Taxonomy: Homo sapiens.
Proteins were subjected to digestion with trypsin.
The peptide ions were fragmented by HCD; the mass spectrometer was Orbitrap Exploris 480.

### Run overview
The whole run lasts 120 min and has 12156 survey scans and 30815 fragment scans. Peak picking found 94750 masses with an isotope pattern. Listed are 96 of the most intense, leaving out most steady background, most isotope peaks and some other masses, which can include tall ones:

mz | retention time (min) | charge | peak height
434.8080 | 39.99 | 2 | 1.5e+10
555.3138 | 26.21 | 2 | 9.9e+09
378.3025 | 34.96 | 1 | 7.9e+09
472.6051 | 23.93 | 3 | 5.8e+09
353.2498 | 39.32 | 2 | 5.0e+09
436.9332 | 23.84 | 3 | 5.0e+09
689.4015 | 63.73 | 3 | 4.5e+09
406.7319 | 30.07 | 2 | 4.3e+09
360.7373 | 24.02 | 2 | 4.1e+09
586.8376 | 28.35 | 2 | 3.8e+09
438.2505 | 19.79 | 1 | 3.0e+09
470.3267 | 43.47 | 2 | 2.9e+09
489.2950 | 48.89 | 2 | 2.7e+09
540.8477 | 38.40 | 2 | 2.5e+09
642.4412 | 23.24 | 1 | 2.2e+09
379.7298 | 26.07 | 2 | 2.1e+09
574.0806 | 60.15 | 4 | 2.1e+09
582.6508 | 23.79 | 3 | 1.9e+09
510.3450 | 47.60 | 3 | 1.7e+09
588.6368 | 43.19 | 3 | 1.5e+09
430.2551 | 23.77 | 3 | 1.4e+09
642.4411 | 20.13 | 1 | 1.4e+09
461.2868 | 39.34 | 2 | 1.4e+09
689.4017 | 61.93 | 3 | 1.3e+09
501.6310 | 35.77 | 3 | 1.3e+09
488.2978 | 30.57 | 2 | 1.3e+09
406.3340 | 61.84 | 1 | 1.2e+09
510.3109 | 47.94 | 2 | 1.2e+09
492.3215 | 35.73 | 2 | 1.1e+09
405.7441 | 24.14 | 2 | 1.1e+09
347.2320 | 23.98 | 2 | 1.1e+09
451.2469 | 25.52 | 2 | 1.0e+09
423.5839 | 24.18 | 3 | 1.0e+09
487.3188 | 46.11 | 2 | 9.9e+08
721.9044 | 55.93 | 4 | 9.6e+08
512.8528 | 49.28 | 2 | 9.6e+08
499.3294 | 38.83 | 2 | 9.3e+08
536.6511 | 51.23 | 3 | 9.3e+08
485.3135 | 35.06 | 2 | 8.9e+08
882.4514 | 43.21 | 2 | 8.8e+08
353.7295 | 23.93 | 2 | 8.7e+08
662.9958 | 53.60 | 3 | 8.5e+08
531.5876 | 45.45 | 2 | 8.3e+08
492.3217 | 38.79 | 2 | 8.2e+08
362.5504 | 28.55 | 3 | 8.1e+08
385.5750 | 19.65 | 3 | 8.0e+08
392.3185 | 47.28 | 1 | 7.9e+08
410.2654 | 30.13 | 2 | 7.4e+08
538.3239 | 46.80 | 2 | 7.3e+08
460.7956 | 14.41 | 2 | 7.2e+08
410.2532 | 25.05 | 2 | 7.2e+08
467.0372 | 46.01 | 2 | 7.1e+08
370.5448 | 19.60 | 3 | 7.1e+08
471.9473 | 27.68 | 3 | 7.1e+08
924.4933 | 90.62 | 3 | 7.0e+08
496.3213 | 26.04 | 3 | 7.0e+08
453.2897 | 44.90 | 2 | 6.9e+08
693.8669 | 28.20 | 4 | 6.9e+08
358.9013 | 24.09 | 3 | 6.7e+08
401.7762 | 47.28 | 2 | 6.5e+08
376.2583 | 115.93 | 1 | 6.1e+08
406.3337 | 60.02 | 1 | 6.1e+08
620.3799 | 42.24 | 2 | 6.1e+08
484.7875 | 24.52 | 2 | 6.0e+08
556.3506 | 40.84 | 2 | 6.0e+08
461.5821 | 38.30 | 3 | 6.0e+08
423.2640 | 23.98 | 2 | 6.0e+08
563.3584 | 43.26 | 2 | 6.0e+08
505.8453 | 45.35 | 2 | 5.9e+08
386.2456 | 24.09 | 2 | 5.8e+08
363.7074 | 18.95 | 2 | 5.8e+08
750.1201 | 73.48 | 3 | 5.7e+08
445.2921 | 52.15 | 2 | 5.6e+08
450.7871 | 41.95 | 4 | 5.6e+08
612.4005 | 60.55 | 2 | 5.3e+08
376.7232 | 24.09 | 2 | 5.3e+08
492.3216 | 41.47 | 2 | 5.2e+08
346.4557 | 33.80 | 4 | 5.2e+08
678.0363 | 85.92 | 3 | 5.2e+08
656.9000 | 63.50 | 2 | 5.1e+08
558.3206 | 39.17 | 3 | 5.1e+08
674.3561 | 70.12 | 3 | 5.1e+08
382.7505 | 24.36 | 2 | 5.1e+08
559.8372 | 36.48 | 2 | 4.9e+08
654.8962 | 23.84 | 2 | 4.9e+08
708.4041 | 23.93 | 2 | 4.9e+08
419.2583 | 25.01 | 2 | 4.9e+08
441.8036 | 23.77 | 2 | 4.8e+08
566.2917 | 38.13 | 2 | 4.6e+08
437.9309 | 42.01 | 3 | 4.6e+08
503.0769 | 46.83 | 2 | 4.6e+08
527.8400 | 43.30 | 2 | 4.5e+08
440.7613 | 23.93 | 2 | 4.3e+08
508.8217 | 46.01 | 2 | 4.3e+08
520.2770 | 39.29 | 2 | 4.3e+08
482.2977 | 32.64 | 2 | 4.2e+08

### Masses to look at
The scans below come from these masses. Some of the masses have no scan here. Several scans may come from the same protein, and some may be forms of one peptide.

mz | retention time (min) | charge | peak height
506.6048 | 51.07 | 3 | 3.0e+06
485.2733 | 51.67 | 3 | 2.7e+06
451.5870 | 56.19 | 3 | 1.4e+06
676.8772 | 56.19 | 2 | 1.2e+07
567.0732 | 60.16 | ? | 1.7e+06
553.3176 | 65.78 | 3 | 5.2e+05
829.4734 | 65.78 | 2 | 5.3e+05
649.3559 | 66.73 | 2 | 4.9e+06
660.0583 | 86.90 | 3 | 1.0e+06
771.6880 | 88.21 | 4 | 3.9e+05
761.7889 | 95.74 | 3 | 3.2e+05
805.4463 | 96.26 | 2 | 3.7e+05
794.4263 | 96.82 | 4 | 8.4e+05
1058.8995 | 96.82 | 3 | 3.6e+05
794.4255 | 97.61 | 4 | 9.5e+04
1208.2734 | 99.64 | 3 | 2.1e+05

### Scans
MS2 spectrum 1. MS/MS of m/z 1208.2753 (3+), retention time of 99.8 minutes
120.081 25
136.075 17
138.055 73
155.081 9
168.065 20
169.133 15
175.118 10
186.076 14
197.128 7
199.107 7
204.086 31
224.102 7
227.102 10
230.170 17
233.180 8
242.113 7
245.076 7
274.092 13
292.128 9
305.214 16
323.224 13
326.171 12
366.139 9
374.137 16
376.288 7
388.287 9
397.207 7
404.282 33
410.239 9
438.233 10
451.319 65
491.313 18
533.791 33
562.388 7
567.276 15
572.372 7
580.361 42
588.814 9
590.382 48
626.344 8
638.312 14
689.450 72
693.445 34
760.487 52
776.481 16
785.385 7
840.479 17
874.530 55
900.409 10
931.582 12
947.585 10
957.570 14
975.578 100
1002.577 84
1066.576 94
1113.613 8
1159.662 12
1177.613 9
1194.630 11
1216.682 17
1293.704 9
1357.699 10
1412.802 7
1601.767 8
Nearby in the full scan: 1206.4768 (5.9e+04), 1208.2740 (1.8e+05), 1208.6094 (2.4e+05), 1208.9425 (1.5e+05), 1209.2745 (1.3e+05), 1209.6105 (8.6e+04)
Ion assignments: y1 +K[TMTpro] (451.319), y2 +E (580.361), y3 +L (693.445), y4 +M[Oxidation] (840.479), y6 +PE (1066.576), y6++ (533.791), y7 +Q (1194.630), y8 +Y (1357.699), y10 +DE (1601.767), b1 +[TMTpro]-V (404.282), b2 +S (491.313), b3 +V (590.382), b4 +V (689.450), b5 +A (760.487), b6 +N (874.530), b7 +T (975.578), b9 +PS (1159.662), b10 +G (1216.682), b12 +PV (1412.802), y4-CH4SO (776.481), y6-CH4SO (1002.577), y7-NH3 (1177.613), y7-H2O++ (588.814), y8-CH4SO (1293.704), b3-H2O (572.372), b7-H2O (957.570), a1 (376.288), a3 (562.388), a7 (947.585), internal-GP (155.081), internal-PV-CO (169.133), internal-PV (197.128), internal-TP (199.107), internal-PSG-H2O (224.102), internal-PE (227.102), internal-PSG (242.113), internal-DE (245.076), internal-YQ (292.128), internal-PVE (326.171), internal-PEM[Oxidation] (374.137), internal-PVEA (397.207), internal-PSGPV (438.233), internal-PSGPVE (567.276), imm(F) (120.081), imm(Y) (136.075), cleaved tag (305.214)
Candidate: [TMTpro]-VSVVANTPSGPVEAFDFDEYQPEM[Oxidation]LEK[TMTpro] (0.99)

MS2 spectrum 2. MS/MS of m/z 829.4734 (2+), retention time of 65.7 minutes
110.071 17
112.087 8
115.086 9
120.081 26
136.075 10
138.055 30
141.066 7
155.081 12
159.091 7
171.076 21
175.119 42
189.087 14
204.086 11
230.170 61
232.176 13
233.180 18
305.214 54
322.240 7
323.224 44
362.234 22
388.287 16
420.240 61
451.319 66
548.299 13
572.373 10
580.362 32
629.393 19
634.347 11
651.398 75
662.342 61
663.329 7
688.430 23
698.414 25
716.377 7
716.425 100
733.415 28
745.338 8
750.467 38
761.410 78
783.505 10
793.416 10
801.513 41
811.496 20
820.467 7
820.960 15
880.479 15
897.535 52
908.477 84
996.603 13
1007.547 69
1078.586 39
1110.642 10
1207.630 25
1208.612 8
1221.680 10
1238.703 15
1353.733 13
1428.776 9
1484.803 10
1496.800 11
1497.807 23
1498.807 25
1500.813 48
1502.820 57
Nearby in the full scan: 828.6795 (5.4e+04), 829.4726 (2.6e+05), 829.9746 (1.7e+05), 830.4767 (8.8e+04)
Ion assignments: y1 +K[TMTpro] (451.319), y2 +Q[Deamidated] (580.362), y3 +A (651.398), y4 +V (750.467), y5 +F (897.535), y6 +V (996.603), y7 +N (1110.642), y8 +Q (1238.703), b1 +[TMTpro]-D (420.240), b2 +Q (548.299), b3 +N (662.342), b4 +V (761.410), b5 +F (908.477), b6 +V (1007.547), b7 +A (1078.586), b8 +Q[Deamidated] (1207.630), y8-NH3 (1221.680), a3 (634.347), a4 (733.415), a5 (880.479), prec-H2O++ (820.467), prec-NH3++ (820.960), imm(F) (120.081), cleaved tag (305.214)
Candidate: [TMTpro]-DQNVFVAQ[Deamidated]K[TMTpro] (0.99)

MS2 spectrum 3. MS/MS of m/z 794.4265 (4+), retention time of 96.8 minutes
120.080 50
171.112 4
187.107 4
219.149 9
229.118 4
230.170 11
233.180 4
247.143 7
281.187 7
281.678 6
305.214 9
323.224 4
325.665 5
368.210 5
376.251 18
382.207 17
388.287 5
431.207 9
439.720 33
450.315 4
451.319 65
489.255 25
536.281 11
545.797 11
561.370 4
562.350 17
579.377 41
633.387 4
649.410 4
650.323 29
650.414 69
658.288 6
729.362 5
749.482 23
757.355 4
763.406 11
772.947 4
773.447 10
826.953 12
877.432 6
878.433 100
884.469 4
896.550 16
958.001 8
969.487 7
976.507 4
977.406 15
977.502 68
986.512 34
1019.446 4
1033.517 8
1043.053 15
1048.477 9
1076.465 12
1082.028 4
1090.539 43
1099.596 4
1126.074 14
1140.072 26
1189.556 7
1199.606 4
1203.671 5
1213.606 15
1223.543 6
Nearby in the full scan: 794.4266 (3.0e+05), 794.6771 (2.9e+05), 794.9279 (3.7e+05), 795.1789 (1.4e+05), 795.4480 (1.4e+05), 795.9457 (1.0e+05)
Ion assignments: y1 +K[TMTpro] (451.319), y2 +Q (579.377), y3 +A (650.414), y4 +V (749.482), y5 +F (896.550), y12++ (826.953), y13++ +D (884.469), y14++ +F (958.001), y15++ +G (986.512), y16++ +L (1043.053), y17++ +I (1099.596), b1 +[TMTpro]-A (376.251), b2 +C[Carbamidomethyl] (536.281), b3 +N (650.323), b4 +L (763.406), b5 +D (878.433), b6 +V (977.502), b8 +IL (1203.671), b15++ (969.487), b16++ +Q (1033.517), b17++ +N (1090.539), b18++ +V (1140.072), b19++ +F (1213.606), y2-H2O (561.370), y2-NH3 (562.350), y2-NH3++ (281.678), y3-NH3 (633.387), b17-NH3++ (1082.028), internal-LG (171.112), internal-VF-CO (219.149), internal-LD (229.118), internal-VF (247.143), imm(F) (120.080), cleaved tag (305.214)
Candidate: [TMTpro]-AC[Carbamidomethyl]NLDVILGFDGSRDQNVFVAQK[TMTpro] (0.99)

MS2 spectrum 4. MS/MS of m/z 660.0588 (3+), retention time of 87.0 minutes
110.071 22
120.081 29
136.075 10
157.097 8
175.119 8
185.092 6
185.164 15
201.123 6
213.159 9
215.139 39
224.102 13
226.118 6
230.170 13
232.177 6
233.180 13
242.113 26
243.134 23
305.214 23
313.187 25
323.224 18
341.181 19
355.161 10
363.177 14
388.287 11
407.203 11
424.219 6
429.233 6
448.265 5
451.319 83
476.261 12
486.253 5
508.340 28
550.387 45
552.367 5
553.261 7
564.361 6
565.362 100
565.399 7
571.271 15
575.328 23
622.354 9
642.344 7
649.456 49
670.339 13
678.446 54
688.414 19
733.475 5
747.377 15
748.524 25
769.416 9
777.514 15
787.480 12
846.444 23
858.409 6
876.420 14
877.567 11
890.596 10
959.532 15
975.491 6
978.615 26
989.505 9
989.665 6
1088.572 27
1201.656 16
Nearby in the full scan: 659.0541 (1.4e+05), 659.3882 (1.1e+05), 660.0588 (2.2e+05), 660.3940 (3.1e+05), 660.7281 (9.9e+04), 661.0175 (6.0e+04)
Ion assignments: y1 +K[TMTpro] (451.319), y2 +G (508.340), y3 +G (565.362), y4 +L (678.446), y5 +V (777.514), y6 +L (890.596), y7 +V (989.665), b2 +IE (243.134), b8 (876.420), b9 +L (989.505), b10 +V (1088.572), b11 +L (1201.656), b8-H2O (858.409), b9-H2O++ (486.253), a2 (215.139), internal-GV (157.097), internal-LV-CO (185.164), internal-LV (213.159), internal-PQ (226.118), internal-PQH (363.177), internal-PQHL (476.261), internal-PQHLV (575.328), internal-PQHLVL (688.414), imm(H) (110.071), cleaved tag (305.214)
Candidate: IEDGVPQHLVLVLGGK[TMTpro] (0.99)

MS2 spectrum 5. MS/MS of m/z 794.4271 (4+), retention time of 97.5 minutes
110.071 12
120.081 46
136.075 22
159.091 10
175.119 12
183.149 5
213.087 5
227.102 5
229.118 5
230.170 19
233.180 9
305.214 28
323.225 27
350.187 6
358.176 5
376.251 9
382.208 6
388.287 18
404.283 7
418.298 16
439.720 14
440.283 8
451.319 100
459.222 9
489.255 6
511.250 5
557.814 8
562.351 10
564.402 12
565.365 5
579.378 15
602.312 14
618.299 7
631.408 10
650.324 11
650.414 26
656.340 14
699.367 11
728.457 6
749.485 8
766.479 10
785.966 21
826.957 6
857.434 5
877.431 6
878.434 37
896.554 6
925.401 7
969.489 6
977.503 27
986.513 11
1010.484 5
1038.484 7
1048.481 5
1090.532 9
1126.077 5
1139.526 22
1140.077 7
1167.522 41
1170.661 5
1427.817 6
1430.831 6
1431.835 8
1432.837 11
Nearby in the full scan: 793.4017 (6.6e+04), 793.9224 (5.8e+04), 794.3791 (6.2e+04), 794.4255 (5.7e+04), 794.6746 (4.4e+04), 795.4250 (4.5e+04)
The same precursor as scan 3. Recurring here: scan 3's b18++, y1, y2, y3, y4, y5, y12++ and y15++.
Ion assignments: y1 +K[TMTpro] (451.319), y2 +Q (579.378), y3 +A (650.414), y4 +V (749.485), y5 +F (896.554), y12++ (826.957), y15++ +GFD (986.513), b1 +[TMTpro]-A (376.251), b3 +C[Carbamidomethyl]N (650.324), b5 +LD (878.434), b6 +V (977.503), b15++ (969.489), b17++ +QN (1090.532), b18++ +V (1140.077), y2-NH3 (562.351), imm(F) (120.081), cleaved tag (305.214)
Candidate: [TMTpro]-AC[Carbamidomethyl]NLDVILGFDGSRDQNVFVAQK[TMTpro] (0.99)

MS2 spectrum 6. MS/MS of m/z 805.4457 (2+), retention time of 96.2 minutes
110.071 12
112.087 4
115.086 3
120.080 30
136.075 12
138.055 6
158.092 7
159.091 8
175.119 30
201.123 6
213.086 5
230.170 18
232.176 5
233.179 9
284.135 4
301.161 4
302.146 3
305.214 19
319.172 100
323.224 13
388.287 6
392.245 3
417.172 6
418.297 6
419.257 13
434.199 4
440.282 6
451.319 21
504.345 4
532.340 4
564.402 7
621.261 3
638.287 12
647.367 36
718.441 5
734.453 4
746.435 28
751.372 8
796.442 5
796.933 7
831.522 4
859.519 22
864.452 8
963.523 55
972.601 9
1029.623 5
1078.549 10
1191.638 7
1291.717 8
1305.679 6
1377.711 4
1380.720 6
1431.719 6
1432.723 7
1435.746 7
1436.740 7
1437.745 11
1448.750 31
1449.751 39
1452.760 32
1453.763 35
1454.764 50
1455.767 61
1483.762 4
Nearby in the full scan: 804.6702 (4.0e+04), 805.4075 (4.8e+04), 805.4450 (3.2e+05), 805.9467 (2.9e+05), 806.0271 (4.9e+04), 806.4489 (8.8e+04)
Ion assignments: y1 +R (175.119), y3 +GS (319.172), y4 +D (434.199), y6 +GF (638.287), y7 +L (751.372), y8 +I (864.452), y9 +V (963.523), y10 +D (1078.549), y11 +L (1191.638), b1 +[TMTpro]-N (419.257), b2 +L (532.340), b3 +D (647.367), b4 +V (746.435), b5 +I (859.519), b6 +L (972.601), b7 +G (1029.623), b9 +FD (1291.717), y1-NH3 (158.092), y3-H2O (301.161), y3-NH3 (302.146), y4-NH3 (417.172), y6-NH3 (621.261), a2 (504.345), a4 (718.441), a5 (831.522), prec-H2O++ (796.442), prec-NH3++ (796.933), imm(R-NH3) (112.087), imm(F) (120.080), cleaved tag (305.214)
Candidate: [TMTpro]-NLDVILGFDGSR (0.99)

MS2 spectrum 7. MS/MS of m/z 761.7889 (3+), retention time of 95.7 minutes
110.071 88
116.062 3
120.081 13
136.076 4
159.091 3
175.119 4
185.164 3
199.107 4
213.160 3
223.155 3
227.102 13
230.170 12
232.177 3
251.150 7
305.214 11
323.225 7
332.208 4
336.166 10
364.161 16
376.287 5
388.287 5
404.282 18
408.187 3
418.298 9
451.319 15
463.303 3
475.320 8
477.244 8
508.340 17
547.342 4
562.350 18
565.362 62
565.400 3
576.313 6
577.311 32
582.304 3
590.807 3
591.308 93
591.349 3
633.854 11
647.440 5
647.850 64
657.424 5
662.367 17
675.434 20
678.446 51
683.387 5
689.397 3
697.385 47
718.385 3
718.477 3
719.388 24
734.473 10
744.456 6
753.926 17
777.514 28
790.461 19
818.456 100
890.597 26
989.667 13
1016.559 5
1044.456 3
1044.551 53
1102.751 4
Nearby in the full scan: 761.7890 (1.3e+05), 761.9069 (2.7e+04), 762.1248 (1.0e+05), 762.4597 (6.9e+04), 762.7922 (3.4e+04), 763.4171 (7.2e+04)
Against scan 4, the neutral mass is about 305.19 Da heavier. The peaks in common include scan 4's y1, y2, y3, y4, y5, y6 and y7.
Ion assignments: y1 +K[TMTpro] (451.319), y2 +G (508.340), y3 +G (565.362), y4 +L (678.446), y5 +V (777.514), y6 +L (890.597), y7 +V (989.667), y8 +L (1102.751), b1 +[TMTpro]-I (418.298), b2 +E (547.342), b3 +D (662.367), b4 +G (719.388), b5 +V (818.456), b7 +PQ[Deamidated] (1044.551), b8++ +H (591.308), b9++ +L (647.850), b10++ +V (697.385), b11++ +L (753.926), b8-H2O++ (582.304), a5 (790.461), a7 (1016.559), internal-LV-CO (185.164), internal-PQ[Deamidated]-CO (199.107), internal-LV (213.160), internal-HL-CO (223.155), internal-PQ[Deamidated] (227.102), internal-HL (251.150), internal-PQ[Deamidated]H (364.161), internal-HLVL (463.303), internal-PQ[Deamidated]HL (477.244), internal-PQ[Deamidated]HLV (576.313), internal-PQ[Deamidated]HLVL (689.397), imm(H) (110.071), cleaved tag (305.214)
Candidate: [TMTpro]-IEDGVPQ[Deamidated]HLVLVLGGK[TMTpro] (0.95)

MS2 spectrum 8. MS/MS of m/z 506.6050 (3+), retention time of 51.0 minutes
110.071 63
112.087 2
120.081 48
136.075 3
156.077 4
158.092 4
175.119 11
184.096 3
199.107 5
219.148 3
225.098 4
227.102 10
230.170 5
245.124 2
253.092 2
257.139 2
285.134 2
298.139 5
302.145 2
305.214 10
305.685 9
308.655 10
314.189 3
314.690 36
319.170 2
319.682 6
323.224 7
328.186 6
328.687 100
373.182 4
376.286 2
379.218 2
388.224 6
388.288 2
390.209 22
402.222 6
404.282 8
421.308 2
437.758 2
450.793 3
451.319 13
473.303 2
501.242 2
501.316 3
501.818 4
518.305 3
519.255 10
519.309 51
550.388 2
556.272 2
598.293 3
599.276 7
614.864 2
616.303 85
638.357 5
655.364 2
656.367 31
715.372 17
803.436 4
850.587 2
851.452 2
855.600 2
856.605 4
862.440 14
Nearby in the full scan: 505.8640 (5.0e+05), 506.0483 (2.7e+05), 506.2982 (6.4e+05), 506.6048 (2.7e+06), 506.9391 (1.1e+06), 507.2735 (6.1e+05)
Ion assignments: y1 +R (175.119), y3 +GS (319.170), y4 +A (390.209), y5 +E (519.255), y6 +P (616.303), y6++ (308.655), y7 +V (715.372), y8 +F (862.440), b1 +[TMTpro]-V (404.282), b2 +N[Deamidated] (519.309), b3 +H (656.367), b3++ (328.687), b4 +F (803.436), b4++ (402.222), y1-NH3 (158.092), y2-NH3 (245.124), y3-NH3 (302.145), y4-NH3 (373.182), y5-H2O (501.242), y6-H2O (598.293), y6-NH3 (599.276), b3-H2O (638.357), b3-H2O++ (319.682), a1 (376.286), internal-PE-CO (199.107), internal-N[Deamidated]H-CO (225.098), internal-PE (227.102), internal-N[Deamidated]H (253.092), internal-HF-CO (257.139), internal-HF (285.134), internal-PEA (298.139), imm(H) (110.071), imm(R-NH3) (112.087), imm(F) (120.081), cleaved tag (305.214)
Candidate: [TMTpro]-VN[Deamidated]HFVPEAGSR (0.99)

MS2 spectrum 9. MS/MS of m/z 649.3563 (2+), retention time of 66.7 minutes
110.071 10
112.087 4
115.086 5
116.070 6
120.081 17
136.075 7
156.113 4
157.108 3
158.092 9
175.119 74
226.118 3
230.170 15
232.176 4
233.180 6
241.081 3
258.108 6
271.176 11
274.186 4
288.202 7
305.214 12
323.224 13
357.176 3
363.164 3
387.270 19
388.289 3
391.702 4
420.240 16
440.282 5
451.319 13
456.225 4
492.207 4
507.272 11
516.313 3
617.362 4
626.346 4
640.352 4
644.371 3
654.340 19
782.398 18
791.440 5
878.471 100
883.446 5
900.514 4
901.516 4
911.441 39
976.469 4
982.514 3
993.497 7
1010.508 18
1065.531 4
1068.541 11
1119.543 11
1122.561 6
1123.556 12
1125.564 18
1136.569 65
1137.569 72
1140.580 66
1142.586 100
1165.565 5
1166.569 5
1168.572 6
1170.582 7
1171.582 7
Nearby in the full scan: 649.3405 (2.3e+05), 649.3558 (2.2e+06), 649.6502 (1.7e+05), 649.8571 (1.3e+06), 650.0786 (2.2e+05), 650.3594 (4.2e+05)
Ion assignments: y1 +R (175.119), y2 +L (288.202), y3 +V (387.270), y4 +E (516.313), y5 +Q (644.371), y6 +F (791.440), y7 +S (878.471), b1 +[TMTpro]-D (420.240), b2 +S (507.272), b3 +F (654.340), b4 +Q (782.398), b5 +E (911.441), b6 +V (1010.508), y1-H2O (157.108), y1-NH3 (158.092), y2-NH3 (271.176), a3 (626.346), a5 (883.446), a6 (982.514), prec-H2O++ (640.352), internal-QE (258.108), internal-QEV (357.176), internal-SFQ (363.164), internal-SFQE (492.207), imm(R-NH3) (112.087), imm(F) (120.081), cleaved tag (305.214)
Candidate: [TMTpro]-DSFQEVLR (0.99)

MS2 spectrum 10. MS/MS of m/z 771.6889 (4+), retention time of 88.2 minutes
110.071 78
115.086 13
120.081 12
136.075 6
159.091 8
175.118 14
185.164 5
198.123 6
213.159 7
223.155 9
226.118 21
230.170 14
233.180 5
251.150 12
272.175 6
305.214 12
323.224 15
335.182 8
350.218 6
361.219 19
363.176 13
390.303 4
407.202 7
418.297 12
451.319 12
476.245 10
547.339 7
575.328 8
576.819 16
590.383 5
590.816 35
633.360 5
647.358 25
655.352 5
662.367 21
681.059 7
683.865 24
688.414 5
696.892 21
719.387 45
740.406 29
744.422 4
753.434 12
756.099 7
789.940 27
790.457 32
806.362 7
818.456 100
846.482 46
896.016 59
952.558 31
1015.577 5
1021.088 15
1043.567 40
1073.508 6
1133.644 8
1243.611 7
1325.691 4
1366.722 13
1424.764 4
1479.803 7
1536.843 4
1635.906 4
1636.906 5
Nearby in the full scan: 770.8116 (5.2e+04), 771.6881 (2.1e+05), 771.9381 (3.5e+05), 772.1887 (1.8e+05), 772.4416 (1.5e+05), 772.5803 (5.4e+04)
Ion assignments: no assignments
Candidate: no peptide assigned

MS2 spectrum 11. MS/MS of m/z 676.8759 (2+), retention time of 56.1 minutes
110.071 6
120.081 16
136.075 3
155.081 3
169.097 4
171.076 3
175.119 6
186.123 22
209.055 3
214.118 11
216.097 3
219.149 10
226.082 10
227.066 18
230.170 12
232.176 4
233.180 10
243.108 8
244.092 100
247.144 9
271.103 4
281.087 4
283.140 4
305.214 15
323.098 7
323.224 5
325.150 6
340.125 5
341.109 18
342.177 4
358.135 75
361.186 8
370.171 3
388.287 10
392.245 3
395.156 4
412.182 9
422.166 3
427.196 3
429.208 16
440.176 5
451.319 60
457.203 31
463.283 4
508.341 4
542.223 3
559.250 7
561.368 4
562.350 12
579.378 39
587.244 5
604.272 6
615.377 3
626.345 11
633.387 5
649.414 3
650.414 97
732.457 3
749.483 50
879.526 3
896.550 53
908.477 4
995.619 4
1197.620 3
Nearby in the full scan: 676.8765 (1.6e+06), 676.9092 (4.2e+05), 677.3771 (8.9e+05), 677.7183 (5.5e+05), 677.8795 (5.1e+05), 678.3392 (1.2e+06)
Against scan 3, this peptide measures about 1821.94 Da lighter. The peaks in common include scan 3's y1, y2, y3, y4 and y5.
Ion assignments: y1 +K[TMTpro] (451.319), y2 +Q (579.378), y3 +A (650.414), y4 +V (749.483), y5 +F (896.550), y6 +V (995.619), b2 +DQ (244.092), b3 +N (358.135), b4 +V (457.203), b5 +F (604.272), y2-H2O (561.368), y2-NH3 (562.350), y3-NH3 (633.387), y4-NH3 (732.457), y5-NH3 (879.526), b2-H2O (226.082), b2-NH3 (227.066), b3-H2O (340.125), b3-NH3 (341.109), b4-NH3 (440.176), b5-NH3 (587.244), a2 (216.097), a4 (429.208), internal-NV-CO (186.123), internal-NV (214.118), internal-VF-CO (219.149), internal-QN (243.108), internal-VF (247.144), internal-QNV (342.177), internal-NVF (361.186), imm(F) (120.081), cleaved tag (305.214)
Candidate: DQNVFVAQK[TMTpro] (0.99)

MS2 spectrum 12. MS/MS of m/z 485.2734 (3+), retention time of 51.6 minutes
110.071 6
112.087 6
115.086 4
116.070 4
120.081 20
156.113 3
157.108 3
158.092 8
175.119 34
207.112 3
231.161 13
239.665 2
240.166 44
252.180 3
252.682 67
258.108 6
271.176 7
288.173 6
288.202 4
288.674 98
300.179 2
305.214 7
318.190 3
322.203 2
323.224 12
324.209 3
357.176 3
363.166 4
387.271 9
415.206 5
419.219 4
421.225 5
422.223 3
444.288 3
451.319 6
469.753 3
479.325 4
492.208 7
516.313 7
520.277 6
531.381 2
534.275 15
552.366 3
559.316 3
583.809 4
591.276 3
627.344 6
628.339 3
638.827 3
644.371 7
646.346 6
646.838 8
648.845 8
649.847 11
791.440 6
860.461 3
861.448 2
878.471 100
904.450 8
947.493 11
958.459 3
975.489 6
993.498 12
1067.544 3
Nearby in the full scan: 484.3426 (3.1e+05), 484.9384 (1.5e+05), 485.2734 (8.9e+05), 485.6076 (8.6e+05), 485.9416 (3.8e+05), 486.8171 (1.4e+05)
Against scan 9, this peptide measures about 156.10 Da heavier. Recurring here: that scan's y1, y2, y3, y4, y5, y6 and y7. Moved by the same mass: scan 9's b5 to 1067.544 (b6 here).
Ion assignments: y1 +R (175.119), y2 +L (288.202), y3 +V (387.271), y4 +E (516.313), y5 +Q (644.371), y6 +F (791.440), y7 +S (878.471), y8 +D (993.498), b1++ +[TMTpro]-R (231.161), b2++ +D (288.674), b5++ +SFQ (469.753), b6 +E (1067.544), b6++ (534.275), b7++ +V (583.809), y1-H2O (157.108), y1-NH3 (158.092), y2-NH3 (271.176), y5-NH3 (627.344), y7-H2O (860.461), y7-NH3 (861.448), y8-H2O (975.489), b2-NH3 (559.316), b3-NH3 (646.346), internal-QE (258.108), internal-QEV (357.176), internal-SFQ (363.166), internal-SFQE (492.208), imm(R-NH3) (112.087), imm(F) (120.081), cleaved tag (305.214)
Candidate: [TMTpro]-RDSFQEVLR (0.99)

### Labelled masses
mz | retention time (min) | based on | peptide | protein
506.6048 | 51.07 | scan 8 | [TMTpro]-VN[Deamidated]HFVPEAGSR | COL6A3
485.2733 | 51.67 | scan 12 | [TMTpro]-RDSFQEVLR | COL6A3
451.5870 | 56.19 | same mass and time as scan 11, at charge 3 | DQNVFVAQK[TMTpro] | COL6A3
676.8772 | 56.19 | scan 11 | DQNVFVAQK[TMTpro] | COL6A3
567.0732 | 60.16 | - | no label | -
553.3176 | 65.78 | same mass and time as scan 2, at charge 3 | [TMTpro]-DQNVFVAQ[Deamidated]K[TMTpro] | COL6A3
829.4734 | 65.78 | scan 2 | [TMTpro]-DQNVFVAQ[Deamidated]K[TMTpro] | COL6A3
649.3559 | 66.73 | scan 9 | [TMTpro]-DSFQEVLR | COL6A3
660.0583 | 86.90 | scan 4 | IEDGVPQHLVLVLGGK[TMTpro] | COL6A3
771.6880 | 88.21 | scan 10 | no label | -
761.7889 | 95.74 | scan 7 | [TMTpro]-IEDGVPQ[Deamidated]HLVLVLGGK[TMTpro] | COL6A3
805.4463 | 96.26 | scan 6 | [TMTpro]-NLDVILGFDGSR | COL6A3
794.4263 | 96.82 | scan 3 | [TMTpro]-AC[Carbamidomethyl]NLDVILGFDGSRDQNVFVAQK[TMTpro] | COL6A3
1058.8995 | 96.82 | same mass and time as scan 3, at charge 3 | [TMTpro]-AC[Carbamidomethyl]NLDVILGFDGSRDQNVFVAQK[TMTpro] | COL6A3
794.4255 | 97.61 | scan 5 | [TMTpro]-AC[Carbamidomethyl]NLDVILGFDGSRDQNVFVAQK[TMTpro] | COL6A3
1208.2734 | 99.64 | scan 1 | [TMTpro]-VSVVANTPSGPVEAFDFDEYQPEM[Oxidation]LEK[TMTpro] | COL6A3

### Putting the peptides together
- Scans 1, 2, 3, 4, 5, 6, 7, 8, 9, 11 and 12: 8 peptides of Collagen alpha-3(VI) chain (COL6A3, P12111). These scans cover residues 1536-1551, 1652-1660, 1728-1738, 1834-1856 and 1887-1913 of its 3177 residues.